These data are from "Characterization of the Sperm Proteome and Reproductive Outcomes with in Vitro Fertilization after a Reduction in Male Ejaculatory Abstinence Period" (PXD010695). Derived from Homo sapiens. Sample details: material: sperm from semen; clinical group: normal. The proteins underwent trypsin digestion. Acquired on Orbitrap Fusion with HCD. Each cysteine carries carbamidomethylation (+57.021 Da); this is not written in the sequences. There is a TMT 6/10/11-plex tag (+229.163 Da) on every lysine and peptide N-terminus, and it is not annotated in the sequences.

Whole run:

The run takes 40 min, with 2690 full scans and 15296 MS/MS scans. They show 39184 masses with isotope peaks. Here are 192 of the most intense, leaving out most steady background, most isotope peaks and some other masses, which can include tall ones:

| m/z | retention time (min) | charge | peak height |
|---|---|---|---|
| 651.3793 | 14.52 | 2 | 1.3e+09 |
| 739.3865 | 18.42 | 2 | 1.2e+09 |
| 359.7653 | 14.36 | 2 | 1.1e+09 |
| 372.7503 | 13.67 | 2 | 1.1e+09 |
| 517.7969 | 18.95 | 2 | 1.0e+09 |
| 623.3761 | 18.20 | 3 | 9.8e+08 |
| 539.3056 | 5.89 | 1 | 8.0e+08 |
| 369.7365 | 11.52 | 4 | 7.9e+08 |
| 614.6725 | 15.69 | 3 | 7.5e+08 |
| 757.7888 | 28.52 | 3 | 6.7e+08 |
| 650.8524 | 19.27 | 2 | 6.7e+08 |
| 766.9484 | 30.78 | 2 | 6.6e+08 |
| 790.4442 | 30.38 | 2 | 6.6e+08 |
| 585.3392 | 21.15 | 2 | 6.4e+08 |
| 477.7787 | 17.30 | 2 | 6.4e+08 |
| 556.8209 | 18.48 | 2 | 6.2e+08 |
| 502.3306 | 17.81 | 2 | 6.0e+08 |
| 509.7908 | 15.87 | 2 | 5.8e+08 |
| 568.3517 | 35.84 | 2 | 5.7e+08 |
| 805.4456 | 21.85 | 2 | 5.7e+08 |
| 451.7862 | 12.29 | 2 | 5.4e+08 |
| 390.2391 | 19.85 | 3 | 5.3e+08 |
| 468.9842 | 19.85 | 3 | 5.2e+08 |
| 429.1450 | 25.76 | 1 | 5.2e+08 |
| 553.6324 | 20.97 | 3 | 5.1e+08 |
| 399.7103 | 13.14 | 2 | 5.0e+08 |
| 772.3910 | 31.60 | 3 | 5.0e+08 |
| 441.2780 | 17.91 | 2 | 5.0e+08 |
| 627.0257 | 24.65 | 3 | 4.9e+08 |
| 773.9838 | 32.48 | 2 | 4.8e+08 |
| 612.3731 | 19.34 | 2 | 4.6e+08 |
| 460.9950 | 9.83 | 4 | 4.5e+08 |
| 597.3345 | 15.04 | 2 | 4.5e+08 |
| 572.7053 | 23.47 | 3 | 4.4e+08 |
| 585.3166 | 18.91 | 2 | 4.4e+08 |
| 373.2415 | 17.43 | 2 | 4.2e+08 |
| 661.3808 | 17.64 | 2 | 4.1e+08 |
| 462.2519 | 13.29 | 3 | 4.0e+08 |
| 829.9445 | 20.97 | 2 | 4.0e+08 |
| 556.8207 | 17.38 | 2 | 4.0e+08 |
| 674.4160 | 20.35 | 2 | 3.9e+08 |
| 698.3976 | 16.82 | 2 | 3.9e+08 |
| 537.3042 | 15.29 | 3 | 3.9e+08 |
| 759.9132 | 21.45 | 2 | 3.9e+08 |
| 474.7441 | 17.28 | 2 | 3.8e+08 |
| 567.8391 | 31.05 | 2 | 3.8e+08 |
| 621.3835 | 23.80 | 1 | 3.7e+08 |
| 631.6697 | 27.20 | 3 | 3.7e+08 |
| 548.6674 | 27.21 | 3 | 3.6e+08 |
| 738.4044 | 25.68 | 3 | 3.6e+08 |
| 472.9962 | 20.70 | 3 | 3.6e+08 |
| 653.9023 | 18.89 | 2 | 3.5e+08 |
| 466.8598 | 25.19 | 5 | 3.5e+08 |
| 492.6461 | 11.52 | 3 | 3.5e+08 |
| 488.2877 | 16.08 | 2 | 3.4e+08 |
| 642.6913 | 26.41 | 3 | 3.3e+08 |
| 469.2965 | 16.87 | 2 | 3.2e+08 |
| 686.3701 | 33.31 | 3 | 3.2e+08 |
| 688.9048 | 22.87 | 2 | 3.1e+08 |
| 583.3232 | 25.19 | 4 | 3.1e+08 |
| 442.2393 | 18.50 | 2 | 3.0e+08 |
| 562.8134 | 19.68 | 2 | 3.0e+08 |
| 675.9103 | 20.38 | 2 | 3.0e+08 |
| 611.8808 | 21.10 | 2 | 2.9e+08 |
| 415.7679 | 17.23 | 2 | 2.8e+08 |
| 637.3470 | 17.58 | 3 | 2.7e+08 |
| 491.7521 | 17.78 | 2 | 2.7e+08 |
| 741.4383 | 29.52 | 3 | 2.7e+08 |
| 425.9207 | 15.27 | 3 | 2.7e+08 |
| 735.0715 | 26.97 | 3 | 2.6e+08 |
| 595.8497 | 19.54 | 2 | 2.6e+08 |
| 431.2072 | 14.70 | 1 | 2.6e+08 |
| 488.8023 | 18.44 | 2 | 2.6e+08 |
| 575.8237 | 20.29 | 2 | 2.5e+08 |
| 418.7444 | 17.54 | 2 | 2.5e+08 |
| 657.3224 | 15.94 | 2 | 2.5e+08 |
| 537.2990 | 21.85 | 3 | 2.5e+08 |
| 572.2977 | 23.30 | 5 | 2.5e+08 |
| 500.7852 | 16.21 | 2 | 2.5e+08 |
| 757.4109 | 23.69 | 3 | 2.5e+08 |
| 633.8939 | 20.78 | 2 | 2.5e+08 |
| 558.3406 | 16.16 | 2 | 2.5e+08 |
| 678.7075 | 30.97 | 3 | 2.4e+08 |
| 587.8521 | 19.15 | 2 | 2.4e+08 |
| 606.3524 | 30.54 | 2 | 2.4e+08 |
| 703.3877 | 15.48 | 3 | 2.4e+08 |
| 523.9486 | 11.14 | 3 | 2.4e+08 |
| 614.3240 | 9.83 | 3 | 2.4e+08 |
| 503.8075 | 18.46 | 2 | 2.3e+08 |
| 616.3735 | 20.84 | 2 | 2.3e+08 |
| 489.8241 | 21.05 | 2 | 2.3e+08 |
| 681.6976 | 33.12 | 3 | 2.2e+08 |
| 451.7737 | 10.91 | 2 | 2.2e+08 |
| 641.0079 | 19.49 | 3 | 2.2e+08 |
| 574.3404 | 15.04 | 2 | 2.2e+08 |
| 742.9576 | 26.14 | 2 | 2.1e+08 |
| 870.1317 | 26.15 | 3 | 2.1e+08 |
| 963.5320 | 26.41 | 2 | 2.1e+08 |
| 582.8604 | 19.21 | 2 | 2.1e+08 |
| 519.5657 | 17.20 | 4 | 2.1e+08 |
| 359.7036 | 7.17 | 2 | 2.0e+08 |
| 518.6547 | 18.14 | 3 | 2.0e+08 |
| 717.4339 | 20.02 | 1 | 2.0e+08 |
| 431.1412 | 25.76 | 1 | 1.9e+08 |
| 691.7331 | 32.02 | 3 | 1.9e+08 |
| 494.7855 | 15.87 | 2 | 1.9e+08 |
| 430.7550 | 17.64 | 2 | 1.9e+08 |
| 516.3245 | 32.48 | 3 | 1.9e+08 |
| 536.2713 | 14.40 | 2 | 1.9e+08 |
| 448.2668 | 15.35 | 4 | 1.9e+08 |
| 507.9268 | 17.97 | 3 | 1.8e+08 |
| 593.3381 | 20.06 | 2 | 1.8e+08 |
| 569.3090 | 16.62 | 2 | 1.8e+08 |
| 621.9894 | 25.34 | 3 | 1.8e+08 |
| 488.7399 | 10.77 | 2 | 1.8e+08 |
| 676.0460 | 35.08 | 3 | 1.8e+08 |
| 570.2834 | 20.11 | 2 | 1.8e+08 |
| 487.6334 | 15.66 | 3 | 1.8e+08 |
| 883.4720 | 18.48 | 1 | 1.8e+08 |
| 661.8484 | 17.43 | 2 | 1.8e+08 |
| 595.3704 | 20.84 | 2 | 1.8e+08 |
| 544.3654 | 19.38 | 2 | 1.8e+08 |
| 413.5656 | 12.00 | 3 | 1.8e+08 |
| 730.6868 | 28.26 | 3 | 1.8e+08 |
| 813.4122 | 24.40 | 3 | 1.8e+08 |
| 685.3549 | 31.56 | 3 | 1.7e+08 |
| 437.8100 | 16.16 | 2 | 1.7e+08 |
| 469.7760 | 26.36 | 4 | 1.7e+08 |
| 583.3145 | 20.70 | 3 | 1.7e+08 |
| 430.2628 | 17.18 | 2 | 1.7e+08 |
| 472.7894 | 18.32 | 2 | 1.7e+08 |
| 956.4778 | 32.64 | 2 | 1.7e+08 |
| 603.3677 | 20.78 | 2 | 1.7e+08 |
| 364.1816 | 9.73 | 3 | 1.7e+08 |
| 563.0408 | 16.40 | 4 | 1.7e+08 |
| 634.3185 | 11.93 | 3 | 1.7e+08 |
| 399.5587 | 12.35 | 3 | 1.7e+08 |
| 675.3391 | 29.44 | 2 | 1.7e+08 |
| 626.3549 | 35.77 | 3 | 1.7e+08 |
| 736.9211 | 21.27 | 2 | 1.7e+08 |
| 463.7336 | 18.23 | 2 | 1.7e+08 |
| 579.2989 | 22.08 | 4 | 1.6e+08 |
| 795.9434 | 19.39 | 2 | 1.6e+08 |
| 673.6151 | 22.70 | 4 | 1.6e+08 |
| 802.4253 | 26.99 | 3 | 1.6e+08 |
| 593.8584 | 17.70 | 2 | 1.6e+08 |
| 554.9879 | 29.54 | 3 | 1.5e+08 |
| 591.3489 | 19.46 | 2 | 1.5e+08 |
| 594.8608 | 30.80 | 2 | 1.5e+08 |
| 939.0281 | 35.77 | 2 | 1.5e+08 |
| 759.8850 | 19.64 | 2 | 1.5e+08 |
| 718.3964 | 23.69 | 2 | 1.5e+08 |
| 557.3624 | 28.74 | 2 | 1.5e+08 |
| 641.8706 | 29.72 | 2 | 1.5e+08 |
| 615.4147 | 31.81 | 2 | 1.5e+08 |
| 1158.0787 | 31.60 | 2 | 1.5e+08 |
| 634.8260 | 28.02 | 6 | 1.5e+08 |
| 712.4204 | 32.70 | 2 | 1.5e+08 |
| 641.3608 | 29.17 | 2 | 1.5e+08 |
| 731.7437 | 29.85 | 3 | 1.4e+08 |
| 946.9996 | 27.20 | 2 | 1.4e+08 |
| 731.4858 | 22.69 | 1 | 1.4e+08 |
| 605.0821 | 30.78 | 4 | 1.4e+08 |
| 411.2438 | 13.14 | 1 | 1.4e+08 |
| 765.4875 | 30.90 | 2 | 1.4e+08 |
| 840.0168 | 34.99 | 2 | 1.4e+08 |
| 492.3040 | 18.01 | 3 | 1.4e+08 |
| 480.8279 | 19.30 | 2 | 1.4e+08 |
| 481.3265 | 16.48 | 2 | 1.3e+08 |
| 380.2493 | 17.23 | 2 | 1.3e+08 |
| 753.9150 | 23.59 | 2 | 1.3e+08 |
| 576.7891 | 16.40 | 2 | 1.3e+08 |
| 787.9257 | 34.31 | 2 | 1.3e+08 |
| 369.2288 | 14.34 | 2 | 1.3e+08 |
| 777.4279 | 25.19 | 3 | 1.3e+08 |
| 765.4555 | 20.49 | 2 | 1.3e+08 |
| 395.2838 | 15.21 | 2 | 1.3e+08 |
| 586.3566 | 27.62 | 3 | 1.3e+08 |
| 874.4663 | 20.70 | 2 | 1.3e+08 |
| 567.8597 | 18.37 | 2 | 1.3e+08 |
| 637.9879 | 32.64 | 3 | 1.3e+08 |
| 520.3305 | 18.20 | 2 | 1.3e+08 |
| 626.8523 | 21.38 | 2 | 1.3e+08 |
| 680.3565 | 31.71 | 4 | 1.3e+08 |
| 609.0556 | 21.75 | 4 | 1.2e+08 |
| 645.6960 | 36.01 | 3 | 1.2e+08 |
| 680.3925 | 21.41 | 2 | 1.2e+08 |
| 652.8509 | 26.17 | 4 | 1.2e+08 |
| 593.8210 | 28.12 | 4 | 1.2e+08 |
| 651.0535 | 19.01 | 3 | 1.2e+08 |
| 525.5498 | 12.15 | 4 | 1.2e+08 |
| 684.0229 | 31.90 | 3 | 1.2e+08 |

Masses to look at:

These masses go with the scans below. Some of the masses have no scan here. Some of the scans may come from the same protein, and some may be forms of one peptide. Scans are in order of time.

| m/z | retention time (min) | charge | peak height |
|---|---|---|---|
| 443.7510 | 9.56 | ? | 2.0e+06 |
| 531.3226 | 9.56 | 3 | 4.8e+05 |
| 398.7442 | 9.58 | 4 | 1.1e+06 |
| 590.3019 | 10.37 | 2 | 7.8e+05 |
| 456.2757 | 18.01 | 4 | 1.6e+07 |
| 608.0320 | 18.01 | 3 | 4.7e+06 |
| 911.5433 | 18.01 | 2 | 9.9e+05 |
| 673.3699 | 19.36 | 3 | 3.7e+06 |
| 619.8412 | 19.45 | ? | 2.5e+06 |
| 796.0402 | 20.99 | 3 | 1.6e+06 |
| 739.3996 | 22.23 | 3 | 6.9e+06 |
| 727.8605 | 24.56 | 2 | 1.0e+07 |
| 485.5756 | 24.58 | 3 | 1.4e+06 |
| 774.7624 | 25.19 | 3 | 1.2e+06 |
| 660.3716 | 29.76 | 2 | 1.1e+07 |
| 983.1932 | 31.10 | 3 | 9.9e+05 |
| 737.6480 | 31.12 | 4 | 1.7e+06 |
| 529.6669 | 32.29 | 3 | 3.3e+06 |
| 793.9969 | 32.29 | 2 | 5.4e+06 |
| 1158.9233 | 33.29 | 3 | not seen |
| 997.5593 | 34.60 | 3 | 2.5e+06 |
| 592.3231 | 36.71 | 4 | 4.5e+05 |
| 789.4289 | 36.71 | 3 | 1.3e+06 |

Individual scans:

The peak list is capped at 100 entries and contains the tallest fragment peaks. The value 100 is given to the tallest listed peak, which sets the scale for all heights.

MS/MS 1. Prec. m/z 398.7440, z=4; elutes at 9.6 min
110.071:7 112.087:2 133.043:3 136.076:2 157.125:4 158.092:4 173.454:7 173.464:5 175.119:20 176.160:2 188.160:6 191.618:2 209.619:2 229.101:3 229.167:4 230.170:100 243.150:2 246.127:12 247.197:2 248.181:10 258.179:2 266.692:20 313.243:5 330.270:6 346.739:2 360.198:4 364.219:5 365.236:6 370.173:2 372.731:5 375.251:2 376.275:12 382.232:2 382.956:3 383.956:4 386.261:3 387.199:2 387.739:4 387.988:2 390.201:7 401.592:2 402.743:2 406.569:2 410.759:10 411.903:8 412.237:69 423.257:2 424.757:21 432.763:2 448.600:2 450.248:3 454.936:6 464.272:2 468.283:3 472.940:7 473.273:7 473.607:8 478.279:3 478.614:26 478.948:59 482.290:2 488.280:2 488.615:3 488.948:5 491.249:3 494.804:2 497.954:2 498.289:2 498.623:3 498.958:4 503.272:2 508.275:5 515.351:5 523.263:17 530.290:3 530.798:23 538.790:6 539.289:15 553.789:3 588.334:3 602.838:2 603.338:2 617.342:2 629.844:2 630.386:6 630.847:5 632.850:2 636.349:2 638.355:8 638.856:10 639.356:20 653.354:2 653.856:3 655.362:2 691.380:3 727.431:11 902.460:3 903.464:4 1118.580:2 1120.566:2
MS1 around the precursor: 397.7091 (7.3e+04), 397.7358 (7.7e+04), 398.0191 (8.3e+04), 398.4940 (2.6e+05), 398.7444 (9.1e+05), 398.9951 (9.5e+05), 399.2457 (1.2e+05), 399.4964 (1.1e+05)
Annotation: 376.275: y1 +K, 266.692: y2++ +R, 372.731: y4++ +PD, 401.592: y6+++ +TK, 390.201: b1 +C, 491.249: b2 +T, 424.757: b3++ +K, 530.798: b5++ +PD, 515.351: y2-NH3, 258.179: y2-NH3++, 727.431: y4-NH3, 364.219: y4-NH3++, 112.087: immonium R-NH3, 133.043: immonium C(cam), 230.170: whole tag
Interpretation: CTKPDRK [high, 99%]
From: Protein transport protein Sec61 subunit gamma (SEC61G, P60059)

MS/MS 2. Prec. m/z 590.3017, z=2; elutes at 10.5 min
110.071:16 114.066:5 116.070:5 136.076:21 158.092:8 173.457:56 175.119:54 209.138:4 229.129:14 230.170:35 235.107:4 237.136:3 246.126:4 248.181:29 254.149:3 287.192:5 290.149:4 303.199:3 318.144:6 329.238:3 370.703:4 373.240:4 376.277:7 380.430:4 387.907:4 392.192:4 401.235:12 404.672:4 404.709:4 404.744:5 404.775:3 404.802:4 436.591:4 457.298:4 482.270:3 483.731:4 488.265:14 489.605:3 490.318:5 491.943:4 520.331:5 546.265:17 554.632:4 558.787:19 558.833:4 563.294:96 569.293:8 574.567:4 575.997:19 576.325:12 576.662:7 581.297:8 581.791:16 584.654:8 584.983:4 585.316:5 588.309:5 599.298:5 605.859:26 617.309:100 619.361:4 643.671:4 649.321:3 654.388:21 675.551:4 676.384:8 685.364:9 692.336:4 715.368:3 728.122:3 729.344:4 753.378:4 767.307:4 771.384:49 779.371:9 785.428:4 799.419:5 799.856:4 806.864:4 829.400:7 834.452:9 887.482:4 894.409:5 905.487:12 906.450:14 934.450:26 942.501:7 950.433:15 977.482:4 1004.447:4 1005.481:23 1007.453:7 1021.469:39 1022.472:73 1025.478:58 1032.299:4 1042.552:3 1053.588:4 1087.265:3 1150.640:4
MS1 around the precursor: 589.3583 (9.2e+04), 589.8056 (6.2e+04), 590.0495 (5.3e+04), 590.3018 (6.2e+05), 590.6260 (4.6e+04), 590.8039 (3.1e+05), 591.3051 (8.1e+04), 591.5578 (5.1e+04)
Annotation: 175.119: y1 +R, 563.294: y5, 692.336: y6 +E, 779.371: y7 +S, 287.192: b1 +G, 401.235: b2 +N, 488.265: b3 +S, 617.309: b4 +E, 771.384: b6 +PG, 934.450: b7 +Y, 1005.481: b8 +A, 158.092: y1-NH3, 229.129: y2-NH3, 392.192: y3-NH3, 546.265: y5-NH3, 599.298: b4-H2O, 753.378: b6-H2O, 373.240: a2, 906.450: a7, 581.297: p-H2O++, 581.791: p-NH3++, 235.107: YA internal, 318.144: PGY internal, 136.076: immonium Y, 230.170: whole tag
Interpretation: GNSEPGYAR [high, 99%]
From: Transcription regulator protein BACH1 (BACH1, O14867)

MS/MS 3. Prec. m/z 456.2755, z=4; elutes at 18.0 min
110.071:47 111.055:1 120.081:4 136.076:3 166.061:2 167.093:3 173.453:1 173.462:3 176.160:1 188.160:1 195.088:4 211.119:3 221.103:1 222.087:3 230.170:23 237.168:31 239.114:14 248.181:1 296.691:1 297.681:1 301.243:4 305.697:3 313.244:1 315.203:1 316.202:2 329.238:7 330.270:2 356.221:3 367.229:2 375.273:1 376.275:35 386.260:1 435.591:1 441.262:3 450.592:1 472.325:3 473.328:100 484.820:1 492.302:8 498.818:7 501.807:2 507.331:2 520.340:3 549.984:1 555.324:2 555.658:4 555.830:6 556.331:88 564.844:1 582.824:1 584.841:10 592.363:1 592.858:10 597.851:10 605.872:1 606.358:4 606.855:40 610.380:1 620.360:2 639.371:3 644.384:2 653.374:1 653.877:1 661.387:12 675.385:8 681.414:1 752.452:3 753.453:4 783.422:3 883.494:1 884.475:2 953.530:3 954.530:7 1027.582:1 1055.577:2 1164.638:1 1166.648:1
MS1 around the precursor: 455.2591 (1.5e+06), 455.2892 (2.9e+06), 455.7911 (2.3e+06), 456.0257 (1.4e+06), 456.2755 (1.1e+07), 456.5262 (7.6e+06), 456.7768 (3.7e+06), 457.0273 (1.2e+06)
Annotation: 376.275: y1 +K, 473.328: y2 +P, 237.168: y2++, 305.697: y3++ +H, 356.221: y4++ +T, 592.363: y6++ +KD, 329.238: b1 +V, 492.302: b2 +Y, 639.371: b3 +F, 498.818: b4++ +K, 556.331: b5++ +D, 606.855: b6++ +T, 675.385: b7++ +H, 450.592: b7+++, 597.851: b6-H2O++, 301.243: a1, 211.119: TH-CO internal, 221.103: TH-H2O internal, 239.114: TH internal, 620.360: FKD internal, 783.422: YFKD internal, 110.071: immonium H, 120.081: immonium F, 136.076: immonium Y, 230.170: whole tag
Interpretation: VYFKDTHPK [high, 99%]
From: NADH-cytochrome b5 reductase 3 (CYB5R3, P00387)

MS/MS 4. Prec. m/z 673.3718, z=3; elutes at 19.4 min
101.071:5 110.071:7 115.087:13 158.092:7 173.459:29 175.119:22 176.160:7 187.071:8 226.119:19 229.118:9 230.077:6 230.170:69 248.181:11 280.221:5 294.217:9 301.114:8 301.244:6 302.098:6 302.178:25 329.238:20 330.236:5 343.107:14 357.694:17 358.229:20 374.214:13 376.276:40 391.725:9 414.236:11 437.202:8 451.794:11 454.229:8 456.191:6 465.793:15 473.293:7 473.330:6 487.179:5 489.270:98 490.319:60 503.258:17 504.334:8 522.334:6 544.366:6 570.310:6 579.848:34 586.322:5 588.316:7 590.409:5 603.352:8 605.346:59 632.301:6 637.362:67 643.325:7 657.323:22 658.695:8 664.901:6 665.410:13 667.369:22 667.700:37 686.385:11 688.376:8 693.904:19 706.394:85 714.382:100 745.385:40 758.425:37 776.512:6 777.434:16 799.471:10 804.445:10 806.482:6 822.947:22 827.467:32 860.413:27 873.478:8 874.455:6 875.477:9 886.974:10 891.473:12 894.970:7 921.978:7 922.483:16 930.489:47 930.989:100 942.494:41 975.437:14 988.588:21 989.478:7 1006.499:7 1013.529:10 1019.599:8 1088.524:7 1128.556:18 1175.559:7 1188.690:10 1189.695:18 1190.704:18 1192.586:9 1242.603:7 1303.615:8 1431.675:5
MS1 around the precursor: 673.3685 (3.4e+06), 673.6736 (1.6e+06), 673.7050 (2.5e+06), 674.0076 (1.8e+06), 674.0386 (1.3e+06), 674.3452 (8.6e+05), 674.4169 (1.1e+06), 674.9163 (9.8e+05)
Annotation: 175.119: y1 +R, 374.214: y3 +QA, 503.258: y4 +E, 632.301: y5 +E, 745.385: y6 +L, 860.413: y7 +D, 975.437: y8 +D, 1088.524: y9 +L, 1303.615: y12 +GGT, 1431.675: y13 +Q, 294.217: b1++ +K, 465.793: b5++, 522.334: b6++ +L, 579.848: b7++ +D, 637.362: b8++ +D, 693.904: b9++ +L, 758.425: b10++ +E, 822.947: b11++ +E, 886.974: b12++ +Q, 158.092: y1-NH3, 667.369: p-H2O+++, 667.700: p-NH3+++, 101.071: immonium Q, 230.170: whole tag
Interpretation: KQGGTLDDLEEQAR [high, 99%]
From: Inhibitor of nuclear factor kappa-B kinase subunit beta (IKBKB, O14920)

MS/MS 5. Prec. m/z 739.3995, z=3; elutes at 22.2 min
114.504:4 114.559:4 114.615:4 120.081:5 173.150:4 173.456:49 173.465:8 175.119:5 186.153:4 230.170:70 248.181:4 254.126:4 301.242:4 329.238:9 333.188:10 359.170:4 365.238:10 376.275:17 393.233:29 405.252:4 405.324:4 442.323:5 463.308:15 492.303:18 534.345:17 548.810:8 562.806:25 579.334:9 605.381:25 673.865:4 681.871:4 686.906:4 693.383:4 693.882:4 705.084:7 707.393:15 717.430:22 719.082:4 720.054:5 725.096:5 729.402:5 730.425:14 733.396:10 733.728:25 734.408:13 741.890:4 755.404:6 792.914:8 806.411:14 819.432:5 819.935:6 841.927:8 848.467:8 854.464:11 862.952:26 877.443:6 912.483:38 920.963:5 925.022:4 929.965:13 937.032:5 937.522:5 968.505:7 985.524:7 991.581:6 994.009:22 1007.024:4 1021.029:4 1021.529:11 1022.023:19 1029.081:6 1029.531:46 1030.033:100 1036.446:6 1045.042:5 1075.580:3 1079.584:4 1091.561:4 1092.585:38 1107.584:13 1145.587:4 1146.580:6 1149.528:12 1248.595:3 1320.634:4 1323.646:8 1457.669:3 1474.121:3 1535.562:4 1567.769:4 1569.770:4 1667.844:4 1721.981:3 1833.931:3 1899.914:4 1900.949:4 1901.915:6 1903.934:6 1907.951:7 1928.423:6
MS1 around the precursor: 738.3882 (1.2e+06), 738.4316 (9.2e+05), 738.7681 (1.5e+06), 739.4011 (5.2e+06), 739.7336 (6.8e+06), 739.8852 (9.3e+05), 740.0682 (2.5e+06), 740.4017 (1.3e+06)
Annotation: 376.275: y1 +K, 463.308: y2 +S, 534.345: y3 +A, 605.381: y4 +A, 848.467: y6 +NE, 1092.585: y8 +PF, 681.871: y10++ +NR, 755.404: y11++ +F, 819.432: y12++ +Q, 862.952: y13++ +S, 912.483: y14++ +V, 393.233: b1 +Y, 492.303: b2 +V, 579.334: b3 +S, 707.393: b4 +Q, 854.464: b5 +F, 968.505: b6 +N, 562.806: b7++ +R, 741.890: b10++ +PFN, 806.411: b11++ +E, 841.927: b12++ +A, 877.443: b13++ +A, 920.963: b14++ +S, 1107.584: b7-NH3, 365.238: a1, 733.396: p-H2O+++, 733.728: p-NH3+++, 359.170: PFN internal, 120.081: immonium F, 230.170: whole tag, 819.935: y12++ isotope
Interpretation: YVSQFNRPFNEAASK [high, 99%]
From: Cilia-and flagella-associated protein 96 (CFAP96, A7E2U8)

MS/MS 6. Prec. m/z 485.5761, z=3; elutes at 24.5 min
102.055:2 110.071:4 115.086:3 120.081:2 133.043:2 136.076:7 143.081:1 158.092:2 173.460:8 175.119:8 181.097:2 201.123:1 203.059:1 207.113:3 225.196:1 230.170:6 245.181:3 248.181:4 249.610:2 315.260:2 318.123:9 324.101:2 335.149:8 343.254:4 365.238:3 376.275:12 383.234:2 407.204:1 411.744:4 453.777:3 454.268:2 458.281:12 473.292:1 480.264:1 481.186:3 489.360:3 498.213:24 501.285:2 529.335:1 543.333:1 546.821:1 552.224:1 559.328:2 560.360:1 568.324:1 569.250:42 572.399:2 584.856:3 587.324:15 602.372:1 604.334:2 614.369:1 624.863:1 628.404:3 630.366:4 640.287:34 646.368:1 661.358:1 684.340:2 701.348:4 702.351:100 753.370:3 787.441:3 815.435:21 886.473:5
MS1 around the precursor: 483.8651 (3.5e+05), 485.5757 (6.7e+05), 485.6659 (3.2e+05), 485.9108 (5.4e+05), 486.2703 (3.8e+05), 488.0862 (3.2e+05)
Annotation: 175.119: y1 +R, 335.149: y2 +C, 498.213: y3 +Y, 249.610: y3++, 569.250: y4 +A, 640.287: y5 +A, 753.370: y6 +L, 343.254: b1 +L, 458.281: b2 +D, 587.324: b3 +E, 702.351: b4 +D, 815.435: b5 +L, 886.473: b6 +A, 158.092: y1-NH3, 318.123: y2-NH3, 481.186: y3-NH3, 552.224: y4-NH3, 684.340: b4-H2O, 315.260: a1, 559.328: a3, 787.441: a5, 115.086: AA-CO internal, 143.081: AA internal, 324.101: YC internal, 102.055: immonium E, 133.043: immonium C(cam), 136.076: immonium Y, 230.170: whole tag
Interpretation: LDEDLAAYCR [high, 99%]
From: 2',3'-cyclic-nucleotide 3'-phosphodiesterase (CNP, P09543)

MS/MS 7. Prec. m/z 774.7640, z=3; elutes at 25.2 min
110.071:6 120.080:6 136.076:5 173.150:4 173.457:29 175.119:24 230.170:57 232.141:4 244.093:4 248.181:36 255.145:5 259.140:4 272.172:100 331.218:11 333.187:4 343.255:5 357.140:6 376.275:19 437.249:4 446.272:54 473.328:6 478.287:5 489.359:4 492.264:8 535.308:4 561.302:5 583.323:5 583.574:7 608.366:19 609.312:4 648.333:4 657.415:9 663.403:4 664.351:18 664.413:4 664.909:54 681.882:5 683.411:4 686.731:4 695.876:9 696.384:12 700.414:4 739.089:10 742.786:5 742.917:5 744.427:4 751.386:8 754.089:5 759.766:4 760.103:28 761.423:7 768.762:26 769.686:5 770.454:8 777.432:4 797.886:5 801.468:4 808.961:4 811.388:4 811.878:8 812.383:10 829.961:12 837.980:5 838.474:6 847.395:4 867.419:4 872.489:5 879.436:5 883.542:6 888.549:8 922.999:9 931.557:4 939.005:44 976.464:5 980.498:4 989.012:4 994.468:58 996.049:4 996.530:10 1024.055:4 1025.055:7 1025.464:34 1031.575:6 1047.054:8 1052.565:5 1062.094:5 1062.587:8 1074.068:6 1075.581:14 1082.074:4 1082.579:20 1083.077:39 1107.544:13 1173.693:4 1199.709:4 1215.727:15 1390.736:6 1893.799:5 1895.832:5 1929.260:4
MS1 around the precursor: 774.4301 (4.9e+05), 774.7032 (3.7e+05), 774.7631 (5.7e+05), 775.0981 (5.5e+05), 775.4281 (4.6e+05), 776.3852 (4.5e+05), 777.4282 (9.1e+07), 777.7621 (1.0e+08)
Annotation: 175.119: y1 +R, 333.187: y3 +GT, 446.272: y4 +L, 561.302: y5 +D, 648.333: y6 +S, 1215.727: y9 +PLK, 608.366: y9++, 664.909: y10++ +L, 829.961: y13++ +SQD, 922.999: y15++ +GE, 996.530: y16++ +F, 331.218: b1 +T, 478.287: b2 +F, 535.308: b3 +G, 664.351: b4 +E, 751.386: b5 +S, 879.436: b6 +Q, 994.468: b7 +D, 1107.544: b8 +L, 837.980: b11++ +PLK, 939.005: b13++ +SD, 1024.055: b15++ +LG, 259.140: y2-NH3, 976.464: b7-H2O, 872.489: b12-H2O++, 768.762: p-H2O+++, 883.542: PLKSDL internal, 120.080: immonium F, 230.170: whole tag
Interpretation: TFGESQDLPLKSDLGTR [high, 99%]
From: Transcription regulator protein BACH1 (BACH1, O14867)

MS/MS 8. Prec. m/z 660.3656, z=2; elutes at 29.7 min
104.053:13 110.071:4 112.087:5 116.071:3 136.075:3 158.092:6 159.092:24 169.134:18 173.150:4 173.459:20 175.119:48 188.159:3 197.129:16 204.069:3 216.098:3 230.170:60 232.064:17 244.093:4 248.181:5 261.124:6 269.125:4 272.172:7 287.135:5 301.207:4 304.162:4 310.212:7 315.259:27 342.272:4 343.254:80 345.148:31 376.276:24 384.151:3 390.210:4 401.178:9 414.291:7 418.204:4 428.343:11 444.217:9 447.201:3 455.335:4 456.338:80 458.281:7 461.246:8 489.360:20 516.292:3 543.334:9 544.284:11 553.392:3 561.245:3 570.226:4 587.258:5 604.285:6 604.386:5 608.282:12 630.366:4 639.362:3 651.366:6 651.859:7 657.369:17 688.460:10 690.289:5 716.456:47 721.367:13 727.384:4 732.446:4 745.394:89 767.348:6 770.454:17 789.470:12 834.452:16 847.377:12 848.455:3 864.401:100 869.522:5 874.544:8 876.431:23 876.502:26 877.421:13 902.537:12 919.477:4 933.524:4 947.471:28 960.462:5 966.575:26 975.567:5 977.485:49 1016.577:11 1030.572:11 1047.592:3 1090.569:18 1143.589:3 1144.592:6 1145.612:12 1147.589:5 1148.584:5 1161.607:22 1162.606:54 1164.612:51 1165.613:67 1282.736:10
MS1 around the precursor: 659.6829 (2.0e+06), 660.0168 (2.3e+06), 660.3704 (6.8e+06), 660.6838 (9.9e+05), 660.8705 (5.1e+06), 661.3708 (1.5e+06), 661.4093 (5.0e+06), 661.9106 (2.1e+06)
Annotation: 175.119: y1 +R, 304.162: y2 +E, 418.204: y3 +N, 604.285: y4 +W, 767.348: y5 +Y, 864.401: y6 +P, 977.485: y7 +L, 343.254: b1 +L, 456.338: b2 +L, 553.392: b3 +P, 716.456: b4 +Y, 902.537: b5 +W, 1016.577: b6 +N, 1145.612: b7 +E, 158.092: y1-NH3, 287.135: y2-NH3, 401.178: y3-NH3, 587.258: y4-NH3, 847.377: y6-NH3, 960.462: y7-NH3, 315.259: a1, 428.343: a2, 688.460: a4, 874.544: a5, 651.366: p-H2O++, 651.859: p-NH3++, 447.201: PYW internal, 561.245: PYWN internal, 690.289: PYWNE internal, 112.087: immonium R-NH3, 136.075: immonium Y, 159.092: immonium W, 230.170: whole tag
Interpretation: LLPYWNER [high, 99%]
From: Bisphosphoglycerate mutase (BPGM, P07738)

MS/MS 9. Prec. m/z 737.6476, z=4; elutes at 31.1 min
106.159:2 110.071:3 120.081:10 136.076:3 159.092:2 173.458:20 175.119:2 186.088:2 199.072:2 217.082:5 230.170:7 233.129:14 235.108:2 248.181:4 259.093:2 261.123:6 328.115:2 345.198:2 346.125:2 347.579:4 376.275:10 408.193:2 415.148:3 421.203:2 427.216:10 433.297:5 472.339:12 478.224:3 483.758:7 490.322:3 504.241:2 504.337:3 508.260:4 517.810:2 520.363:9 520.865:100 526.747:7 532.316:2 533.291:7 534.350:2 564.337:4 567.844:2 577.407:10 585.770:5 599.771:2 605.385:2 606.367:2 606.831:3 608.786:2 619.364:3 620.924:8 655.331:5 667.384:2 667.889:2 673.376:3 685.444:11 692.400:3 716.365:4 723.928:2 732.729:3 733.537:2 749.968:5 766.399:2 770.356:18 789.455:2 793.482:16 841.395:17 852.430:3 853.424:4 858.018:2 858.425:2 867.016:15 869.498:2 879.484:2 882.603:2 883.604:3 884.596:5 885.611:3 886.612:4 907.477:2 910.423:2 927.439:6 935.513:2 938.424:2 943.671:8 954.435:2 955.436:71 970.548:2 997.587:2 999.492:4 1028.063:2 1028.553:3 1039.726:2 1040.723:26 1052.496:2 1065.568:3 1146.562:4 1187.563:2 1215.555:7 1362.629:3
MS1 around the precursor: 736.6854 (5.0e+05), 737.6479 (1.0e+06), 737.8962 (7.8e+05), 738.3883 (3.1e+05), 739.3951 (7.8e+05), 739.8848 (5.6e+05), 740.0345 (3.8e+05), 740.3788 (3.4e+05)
Annotation: 376.275: y1 +K, 733.537: y2 +K, 943.671: y4 +PI, 472.339: y4++, 1040.723: y5 +P, 520.865: y5++, 347.579: y5+++, 577.407: y6++ +L, 620.924: y7++ +S, 685.444: y8++ +E, 749.968: y9++ +E, 793.482: y10++ +S, 867.016: y11++ +F, 345.198: b1 +D, 508.260: b2 +Y, 655.331: b3 +F, 770.356: b4 +D, 841.395: b5 +A, 955.436: b6 +N, 1052.496: b7 +P, 1215.555: b8 +Y, 1362.629: b9 +F, 858.018: y11-H2O++, 927.439: a6, 1187.563: a8, 186.088: AN internal, 199.072: SE-H2O internal, 217.082: SE internal, 233.129: PY-CO internal, 235.108: FS internal, 259.093: EE internal, 261.123: PY internal, 328.115: SEE-H2O internal, 346.125: SEE internal, 408.193: PYF internal, 427.216: ESLP internal, 120.081: immonium F, 136.076: immonium Y, 230.170: whole tag
Interpretation: DYFDANPYFSEESLPPIKK [high, 99%]
From: Cilia-and flagella-associated protein 96 (CFAP96, A7E2U8)
Probably mixed in: LEDEHLVFFCQMGK (3+, m/z 737.72): 433.297: y2, 564.337: y3, 692.400: y4, 716.365: b4, 852.430: y5, 853.424: b5, 999.492: y6, 1146.562: y7

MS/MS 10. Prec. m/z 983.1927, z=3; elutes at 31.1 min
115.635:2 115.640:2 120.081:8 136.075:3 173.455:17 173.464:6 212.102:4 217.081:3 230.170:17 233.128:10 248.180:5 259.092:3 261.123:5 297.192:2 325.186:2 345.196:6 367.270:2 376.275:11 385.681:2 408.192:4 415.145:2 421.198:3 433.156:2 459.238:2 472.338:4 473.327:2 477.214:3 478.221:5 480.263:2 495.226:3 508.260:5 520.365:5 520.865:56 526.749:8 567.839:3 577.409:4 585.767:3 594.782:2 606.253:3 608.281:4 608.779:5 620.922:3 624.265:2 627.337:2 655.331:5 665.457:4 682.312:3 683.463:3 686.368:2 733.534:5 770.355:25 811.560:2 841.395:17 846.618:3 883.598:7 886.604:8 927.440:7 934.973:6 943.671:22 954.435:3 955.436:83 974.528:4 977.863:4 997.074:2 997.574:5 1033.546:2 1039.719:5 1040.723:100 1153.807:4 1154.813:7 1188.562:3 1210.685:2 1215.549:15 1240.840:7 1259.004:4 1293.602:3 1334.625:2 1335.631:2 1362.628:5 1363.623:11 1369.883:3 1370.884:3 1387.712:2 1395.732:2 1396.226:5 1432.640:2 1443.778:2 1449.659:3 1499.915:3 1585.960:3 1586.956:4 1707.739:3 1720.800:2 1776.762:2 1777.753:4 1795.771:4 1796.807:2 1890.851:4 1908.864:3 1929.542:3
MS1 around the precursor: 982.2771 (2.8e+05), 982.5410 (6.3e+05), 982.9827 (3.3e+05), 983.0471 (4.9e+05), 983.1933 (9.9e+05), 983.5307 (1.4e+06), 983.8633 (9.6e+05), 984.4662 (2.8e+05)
The same neutral mass as scan 9, in a different charge state and at about the same time. Recurring here: that scan's y1, y2, y4, y4++, y5, y5++, y6++ and y7++.
Annotation: 376.275: y1 +K, 733.534: y2 +K, 367.270: y2++, 846.618: y3 +I, 943.671: y4 +P, 472.338: y4++, 1040.723: y5 +P, 520.865: y5++, 1153.807: y6 +L, 577.409: y6++, 1240.840: y7 +S, 620.922: y7++, 1369.883: y8 +E, 1585.960: y10 +SE, 997.074: y13++ +PYF, 345.196: b1 +D, 508.260: b2 +Y, 655.331: b3 +F, 770.355: b4 +D, 841.395: b5 +A, 955.436: b6 +N, 1215.549: b8 +PY, 1362.628: b9 +F, 1449.659: b10 +S, 1707.739: b12 +EE, 1776.762: b13-H2O, 1777.753: b13-NH3, 480.263: a2, 627.337: a3, 927.440: a6, 1334.625: a9, 212.102: NP internal, 217.081: SE internal, 233.128: PY-CO internal, 259.092: EE internal, 261.123: PY internal, 408.192: PYF internal, 433.156: SEES internal, 495.226: PYFS internal, 624.265: PYFSE internal, 665.457: PPIK internal, 120.081: immonium F, 136.075: immonium Y, 230.170: whole tag, 997.574: y13++ isotope, 1335.631: a9 isotope, 1370.884: y8 isotope, 1586.956: y10 isotope
Interpretation: DYFDANPYFSEESLPPIKK [high, 99%]
From: Cilia-and flagella-associated protein 96 (CFAP96, A7E2U8)

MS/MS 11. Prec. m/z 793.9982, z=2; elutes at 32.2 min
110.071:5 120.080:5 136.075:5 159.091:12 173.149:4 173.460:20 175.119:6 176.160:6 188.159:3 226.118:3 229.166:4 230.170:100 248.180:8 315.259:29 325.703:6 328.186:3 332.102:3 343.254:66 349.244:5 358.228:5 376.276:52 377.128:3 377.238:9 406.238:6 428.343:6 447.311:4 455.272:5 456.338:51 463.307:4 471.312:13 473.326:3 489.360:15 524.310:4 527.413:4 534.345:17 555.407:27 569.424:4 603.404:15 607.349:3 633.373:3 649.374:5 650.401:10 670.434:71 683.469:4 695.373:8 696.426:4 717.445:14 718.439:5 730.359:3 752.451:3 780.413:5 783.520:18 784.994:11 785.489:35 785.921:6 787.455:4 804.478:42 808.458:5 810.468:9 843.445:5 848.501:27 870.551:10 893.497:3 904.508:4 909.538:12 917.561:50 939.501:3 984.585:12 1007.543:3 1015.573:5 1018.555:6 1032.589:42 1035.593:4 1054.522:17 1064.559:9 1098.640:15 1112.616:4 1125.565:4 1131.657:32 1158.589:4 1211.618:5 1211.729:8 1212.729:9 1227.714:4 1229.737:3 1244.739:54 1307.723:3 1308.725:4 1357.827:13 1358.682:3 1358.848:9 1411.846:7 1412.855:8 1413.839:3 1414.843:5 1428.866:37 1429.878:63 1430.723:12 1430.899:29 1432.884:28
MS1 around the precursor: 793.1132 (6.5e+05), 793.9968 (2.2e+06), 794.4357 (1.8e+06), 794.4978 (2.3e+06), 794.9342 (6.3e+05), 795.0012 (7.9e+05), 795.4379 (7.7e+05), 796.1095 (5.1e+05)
Annotation: 376.276: y1 +K, 489.360: y2 +L, 603.404: y3 +N, 717.445: y4 +N, 804.478: y5 +S, 917.561: y6 +I, 1032.589: y7 +D, 1131.657: y8 +V, 1244.739: y9 +L, 343.254: b1 +I, 456.338: b2 +L, 555.407: b3 +V, 670.434: b4 +D, 783.520: b5 +I, 870.551: b6 +S, 984.585: b7 +N, 1098.640: b8 +N, 1211.729: b9 +L, 787.455: y5-NH3, 1227.714: y9-NH3, 315.259: a1, 428.343: a2, 527.413: a3, 784.994: p-H2O++, 785.489: p-NH3++, 328.186: LVD internal, 230.170: whole tag, 1212.729: b9 isotope
Interpretation: ILVDISNNLK [high, 99%]
From: Metalloreductase STEAP4 (STEAP4, Q687X5)

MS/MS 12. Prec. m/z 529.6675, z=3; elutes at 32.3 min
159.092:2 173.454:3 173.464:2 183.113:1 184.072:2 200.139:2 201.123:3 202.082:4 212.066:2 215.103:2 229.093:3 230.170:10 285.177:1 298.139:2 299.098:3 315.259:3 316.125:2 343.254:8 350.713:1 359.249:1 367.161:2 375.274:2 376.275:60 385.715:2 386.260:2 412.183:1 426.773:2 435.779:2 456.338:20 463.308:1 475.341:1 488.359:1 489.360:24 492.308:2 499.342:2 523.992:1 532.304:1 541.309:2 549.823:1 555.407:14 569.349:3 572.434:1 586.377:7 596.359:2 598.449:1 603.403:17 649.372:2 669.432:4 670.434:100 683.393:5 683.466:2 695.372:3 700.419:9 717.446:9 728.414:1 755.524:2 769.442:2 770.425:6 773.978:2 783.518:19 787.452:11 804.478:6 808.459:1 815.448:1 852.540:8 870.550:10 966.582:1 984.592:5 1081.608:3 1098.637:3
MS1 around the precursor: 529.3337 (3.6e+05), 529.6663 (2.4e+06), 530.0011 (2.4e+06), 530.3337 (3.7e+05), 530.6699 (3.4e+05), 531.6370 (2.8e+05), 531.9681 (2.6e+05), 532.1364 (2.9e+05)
The same neutral mass as scan 11, in a different charge state and at about the same time. Recurring here: that scan's b6, b7, b8, y1, y2, y3, y4 and y5.
Annotation: 376.275: y1 +K, 489.360: y2 +L, 603.403: y3 +N, 717.446: y4 +N, 804.478: y5 +S, 343.254: b1 +I, 456.338: b2 +L, 555.407: b3 +V, 670.434: b4 +D, 783.518: b5 +I, 870.550: b6 +S, 984.592: b7 +N, 1098.637: b8 +N, 359.249: y1-NH3, 586.377: y3-NH3, 700.419: y4-NH3, 350.713: y4-NH3++, 787.452: y5-NH3, 852.540: b6-H2O, 966.582: b7-H2O, 1081.608: b8-NH3, 315.259: a1, 755.524: a5, 523.992: p-NH3+++, 183.113: IS-H2O internal, 184.072: SN-H2O internal, 201.123: IS internal, 202.082: SN internal, 215.103: VD internal, 229.093: NN internal, 316.125: SNN internal, 230.170: whole tag
Interpretation: ILVDISNNLK [high, 99%]
From: Metalloreductase STEAP4 (STEAP4, Q687X5)

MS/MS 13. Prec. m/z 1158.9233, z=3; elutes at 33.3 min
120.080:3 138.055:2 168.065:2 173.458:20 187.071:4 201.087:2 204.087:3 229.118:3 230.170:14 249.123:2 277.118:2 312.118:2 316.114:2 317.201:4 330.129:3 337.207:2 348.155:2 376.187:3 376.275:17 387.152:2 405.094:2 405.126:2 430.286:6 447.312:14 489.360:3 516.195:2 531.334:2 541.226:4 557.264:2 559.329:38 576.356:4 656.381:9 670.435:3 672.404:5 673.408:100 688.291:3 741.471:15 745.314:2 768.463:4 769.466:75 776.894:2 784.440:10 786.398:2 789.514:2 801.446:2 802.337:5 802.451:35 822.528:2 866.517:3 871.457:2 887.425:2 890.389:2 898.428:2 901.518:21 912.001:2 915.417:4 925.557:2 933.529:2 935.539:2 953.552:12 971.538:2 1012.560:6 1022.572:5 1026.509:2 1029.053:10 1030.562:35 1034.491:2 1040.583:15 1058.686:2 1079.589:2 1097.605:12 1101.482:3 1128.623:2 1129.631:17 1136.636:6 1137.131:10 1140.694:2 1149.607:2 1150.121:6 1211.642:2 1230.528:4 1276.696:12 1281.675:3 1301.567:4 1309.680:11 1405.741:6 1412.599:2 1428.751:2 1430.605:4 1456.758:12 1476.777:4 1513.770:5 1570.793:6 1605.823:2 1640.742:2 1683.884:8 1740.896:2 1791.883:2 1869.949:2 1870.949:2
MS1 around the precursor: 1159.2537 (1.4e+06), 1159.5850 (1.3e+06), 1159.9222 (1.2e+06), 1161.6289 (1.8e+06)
Annotation: 376.275: y1 +K, 447.312: y2 +A, 576.356: y3 +E, 673.408: y4 +P, 337.207: y4++, 802.451: y5 +E, 901.518: y6 +V, 1030.562: y7 +E, 1129.631: y8 +V, 1276.696: y9 +F, 1405.741: y10 +E, 1476.777: y11 +A, 1605.823: y12 +E, 1791.883: y14 +GE, 317.201: b1 +S, 430.286: b2 +L, 559.329: b3 +E, 656.381: b4 +P, 769.466: b5 +L, 866.517: b6 +P, 953.552: b7 +S, 1040.583: b8 +S, 1097.605: b9 +G, 1309.680: b11 +PD, 1456.758: b12 +F, 1513.770: b13 +G, 1570.793: b14 +G, 1683.884: b15 +L, 1740.896: b16 +G, 1869.949: b17 +E, 784.440: y5-H2O, 935.539: b7-H2O, 1022.572: b8-H2O, 1079.589: b9-H2O, 531.334: a3, 741.471: a5, 925.557: a7, 1428.751: a12, 187.071: GE internal, 201.087: EA internal, 229.118: VE internal, 249.123: EF-CO internal, 277.118: EF internal, 312.118: EEA-H2O internal, 316.114: GEE internal, 330.129: EEA internal, 348.155: AEF internal, 376.187: EFV internal, 387.152: GEEA internal, 541.226: PSSGPD internal, 120.080: immonium F, 230.170: whole tag, 1870.949: b17 isotope
Interpretation: SLEPLPSSGPDFGGLGEEAEFVEVEPEAK [high, 99%]
From: Sorting and assembly machinery component 50 homolog (SAMM50, Q9Y512)

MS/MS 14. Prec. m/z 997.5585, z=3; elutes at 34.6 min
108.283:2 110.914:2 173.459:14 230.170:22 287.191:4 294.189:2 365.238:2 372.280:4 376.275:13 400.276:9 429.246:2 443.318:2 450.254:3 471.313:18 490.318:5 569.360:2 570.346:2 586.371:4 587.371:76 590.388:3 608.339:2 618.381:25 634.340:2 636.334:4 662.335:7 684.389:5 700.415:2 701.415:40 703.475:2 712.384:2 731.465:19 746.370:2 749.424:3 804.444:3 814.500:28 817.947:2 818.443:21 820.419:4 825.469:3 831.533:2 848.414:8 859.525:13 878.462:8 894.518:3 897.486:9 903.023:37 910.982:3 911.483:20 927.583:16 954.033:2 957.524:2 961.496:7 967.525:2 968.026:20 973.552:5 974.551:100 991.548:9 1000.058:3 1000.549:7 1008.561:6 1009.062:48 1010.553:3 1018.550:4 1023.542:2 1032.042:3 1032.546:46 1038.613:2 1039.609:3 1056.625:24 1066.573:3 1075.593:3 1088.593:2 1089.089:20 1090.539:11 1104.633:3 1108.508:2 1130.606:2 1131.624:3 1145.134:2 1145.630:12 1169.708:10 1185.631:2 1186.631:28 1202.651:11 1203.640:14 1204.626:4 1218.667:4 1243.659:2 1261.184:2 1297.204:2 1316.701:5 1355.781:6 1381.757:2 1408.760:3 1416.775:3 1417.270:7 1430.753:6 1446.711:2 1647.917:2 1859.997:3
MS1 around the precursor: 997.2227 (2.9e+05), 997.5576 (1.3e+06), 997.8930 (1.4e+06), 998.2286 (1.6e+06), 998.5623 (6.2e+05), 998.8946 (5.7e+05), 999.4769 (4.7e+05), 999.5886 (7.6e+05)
Annotation: nothing assigned
Interpretation: no peptide assigned

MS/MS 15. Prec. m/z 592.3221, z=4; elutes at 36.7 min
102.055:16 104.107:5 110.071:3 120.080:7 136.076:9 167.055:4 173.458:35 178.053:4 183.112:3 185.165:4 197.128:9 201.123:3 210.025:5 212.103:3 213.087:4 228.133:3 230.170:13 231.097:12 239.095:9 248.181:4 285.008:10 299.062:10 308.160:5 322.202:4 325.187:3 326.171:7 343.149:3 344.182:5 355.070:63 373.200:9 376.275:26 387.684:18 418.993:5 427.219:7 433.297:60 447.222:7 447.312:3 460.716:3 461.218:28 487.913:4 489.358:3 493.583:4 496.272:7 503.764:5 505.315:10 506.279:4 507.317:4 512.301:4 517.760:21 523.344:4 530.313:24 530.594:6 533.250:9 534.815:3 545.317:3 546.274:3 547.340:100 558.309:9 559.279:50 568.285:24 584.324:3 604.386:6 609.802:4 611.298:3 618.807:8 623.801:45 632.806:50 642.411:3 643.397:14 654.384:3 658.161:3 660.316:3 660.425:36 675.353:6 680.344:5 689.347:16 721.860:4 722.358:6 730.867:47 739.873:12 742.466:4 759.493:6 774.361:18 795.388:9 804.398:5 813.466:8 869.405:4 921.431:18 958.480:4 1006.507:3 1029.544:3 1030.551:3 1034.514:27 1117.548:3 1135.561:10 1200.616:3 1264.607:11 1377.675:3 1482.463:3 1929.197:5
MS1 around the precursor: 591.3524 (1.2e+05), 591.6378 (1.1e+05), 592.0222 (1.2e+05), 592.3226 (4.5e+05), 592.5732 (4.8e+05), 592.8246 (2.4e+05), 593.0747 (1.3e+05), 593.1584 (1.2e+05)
Annotation: 376.275: y1 +K, 433.297: y2 +G, 547.340: y3 +N, 660.425: y4 +L, 759.493: y5 +V, 496.272: b2 +EH, 774.361: b4 +YD, 387.684: b4++, 921.431: b5 +F, 461.218: b5++, 1034.514: b6 +L, 517.760: b6++, 1135.561: b7 +T, 568.285: b7++, 1264.607: b8 +E, 632.806: b8++, 689.347: b9++ +L, 739.873: b10++ +T, 804.398: b11++ +E, 530.313: y3-NH3, 642.411: y4-H2O, 643.397: y4-NH3, 322.202: y4-NH3++, 742.466: y5-NH3, 1117.548: b7-H2O, 559.279: b7-H2O++, 623.801: b8-H2O++, 680.344: b9-H2O++, 730.867: b10-H2O++, 795.388: b11-H2O++, 958.480: b14-H2O++, 213.087: TE-H2O internal, 228.133: LN internal, 231.097: TE internal, 326.171: LTE-H2O internal, 344.182: LTE internal, 102.055: immonium E, 110.071: immonium H, 120.080: immonium F, 136.076: immonium Y, 230.170: whole tag
Interpretation: EHYDFLTELTEVLNGK [high, 98%]
From: Metalloreductase STEAP4 (STEAP4, Q687X5)

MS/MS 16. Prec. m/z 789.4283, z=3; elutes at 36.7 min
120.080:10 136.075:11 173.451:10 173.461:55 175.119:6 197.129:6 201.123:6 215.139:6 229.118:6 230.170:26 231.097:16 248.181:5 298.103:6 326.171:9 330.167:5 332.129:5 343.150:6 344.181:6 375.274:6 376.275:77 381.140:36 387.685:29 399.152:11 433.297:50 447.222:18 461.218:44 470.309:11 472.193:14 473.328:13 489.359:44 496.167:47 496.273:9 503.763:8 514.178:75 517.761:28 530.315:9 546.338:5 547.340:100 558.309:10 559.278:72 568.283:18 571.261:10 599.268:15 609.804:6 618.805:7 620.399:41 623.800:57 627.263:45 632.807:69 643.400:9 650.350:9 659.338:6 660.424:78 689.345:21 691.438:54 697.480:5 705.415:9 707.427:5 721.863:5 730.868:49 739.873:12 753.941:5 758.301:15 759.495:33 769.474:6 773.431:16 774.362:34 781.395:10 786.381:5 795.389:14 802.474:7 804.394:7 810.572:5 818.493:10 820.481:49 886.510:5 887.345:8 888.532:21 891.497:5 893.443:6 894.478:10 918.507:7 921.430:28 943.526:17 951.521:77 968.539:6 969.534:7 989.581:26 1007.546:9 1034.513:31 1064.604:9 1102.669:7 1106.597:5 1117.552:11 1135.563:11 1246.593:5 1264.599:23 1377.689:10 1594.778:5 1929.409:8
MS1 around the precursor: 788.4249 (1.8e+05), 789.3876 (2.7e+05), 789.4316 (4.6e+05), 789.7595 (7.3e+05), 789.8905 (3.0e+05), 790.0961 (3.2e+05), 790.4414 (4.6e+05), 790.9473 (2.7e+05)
Same neutral mass as scan 15, at another charge and at about the same time. The peaks in common include scan 15's b9++, b10++, b11++, y1, y2, y3, y4 and y5.
Annotation: 376.275: y1 +K, 433.297: y2 +G, 547.340: y3 +N, 660.424: y4 +L, 759.495: y5 +V, 888.532: y6 +E, 989.581: y7 +T, 1102.669: y8 +L, 496.273: b2 +EH, 659.338: b3 +Y, 774.362: b4 +D, 387.685: b4++, 921.430: b5 +F, 461.218: b5++, 1034.513: b6 +L, 517.761: b6++, 1135.563: b7 +T, 568.283: b7++, 1264.599: b8 +E, 632.807: b8++, 1377.689: b9 +L, 689.345: b9++, 739.873: b10++ +T, 804.394: b11++ +E, 530.315: y3-NH3, 643.400: y4-NH3, 1117.552: b7-H2O, 559.278: b7-H2O++, 1246.593: b8-H2O, 623.800: b8-H2O++, 730.868: b10-H2O++, 795.389: b11-H2O++, 197.129: LT-H2O internal, 201.123: EV-CO internal, 215.139: LT internal, 229.118: EV internal, 231.097: TE internal, 326.171: LTE-H2O internal, 330.167: TEV internal, 344.181: LTE internal, 120.080: immonium F, 136.075: immonium Y, 230.170: whole tag
Interpretation: EHYDFLTELTEVLNGK [high, 99%]
From: Metalloreductase STEAP4 (STEAP4, Q687X5)

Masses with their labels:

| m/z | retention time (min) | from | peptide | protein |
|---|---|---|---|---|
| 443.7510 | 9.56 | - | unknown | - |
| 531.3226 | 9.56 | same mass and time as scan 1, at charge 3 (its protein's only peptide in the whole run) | CTKPDRK | SEC61G (rests on one peptide) |
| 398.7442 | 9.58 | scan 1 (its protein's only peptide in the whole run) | CTKPDRK | SEC61G (rests on one peptide) |
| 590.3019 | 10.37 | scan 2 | GNSEPGYAR | BACH1 |
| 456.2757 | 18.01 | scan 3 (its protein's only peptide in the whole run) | VYFKDTHPK | CYB5R3 (rests on one peptide) |
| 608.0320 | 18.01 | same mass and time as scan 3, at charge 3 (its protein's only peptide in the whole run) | VYFKDTHPK | CYB5R3 (rests on one peptide) |
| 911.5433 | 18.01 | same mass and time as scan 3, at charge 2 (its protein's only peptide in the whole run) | VYFKDTHPK | CYB5R3 (rests on one peptide) |
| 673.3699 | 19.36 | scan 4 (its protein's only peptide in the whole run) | KQGGTLDDLEEQAR | IKBKB (rests on one peptide) |
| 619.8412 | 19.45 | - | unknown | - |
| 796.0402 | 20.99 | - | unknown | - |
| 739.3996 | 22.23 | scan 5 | YVSQFNRPFNEAASK | CFAP96 |
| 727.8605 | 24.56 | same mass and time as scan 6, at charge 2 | LDEDLAAYCR | CNP |
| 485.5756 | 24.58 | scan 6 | LDEDLAAYCR | CNP |
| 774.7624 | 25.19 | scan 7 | TFGESQDLPLKSDLGTR | BACH1 |
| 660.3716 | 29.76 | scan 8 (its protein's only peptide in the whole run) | LLPYWNER | BPGM (rests on one peptide) |
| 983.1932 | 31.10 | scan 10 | DYFDANPYFSEESLPPIKK | CFAP96 |
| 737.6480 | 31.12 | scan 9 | DYFDANPYFSEESLPPIKK | CFAP96 |
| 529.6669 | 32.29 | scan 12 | ILVDISNNLK | STEAP4 |
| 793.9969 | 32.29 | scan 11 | ILVDISNNLK | STEAP4 |
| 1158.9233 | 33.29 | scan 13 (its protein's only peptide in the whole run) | SLEPLPSSGPDFGGLGEEAEFVEVEPEAK | SAMM50 (rests on one peptide) |
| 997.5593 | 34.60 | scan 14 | unknown | - |
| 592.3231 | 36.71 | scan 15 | EHYDFLTELTEVLNGK | STEAP4 |
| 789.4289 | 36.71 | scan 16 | EHYDFLTELTEVLNGK | STEAP4 |

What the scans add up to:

- Scans 2 and 7: 2 peptides of Transcription regulator protein BACH1 (BACH1, O14867). These scans cover residues 360-376 and 686-694 of its 736 residues.
- Scans 5, 9 and 10: 2 peptides of Cilia-and flagella-associated protein 96 (CFAP96, A7E2U8). These scans cover residues 28-42 and 201-219 of its 309 residues.
- Scans 11, 12, 15 and 16: 2 peptides of Metalloreductase STEAP4 (STEAP4, Q687X5). These scans cover residues 84-109 of its 459 residues.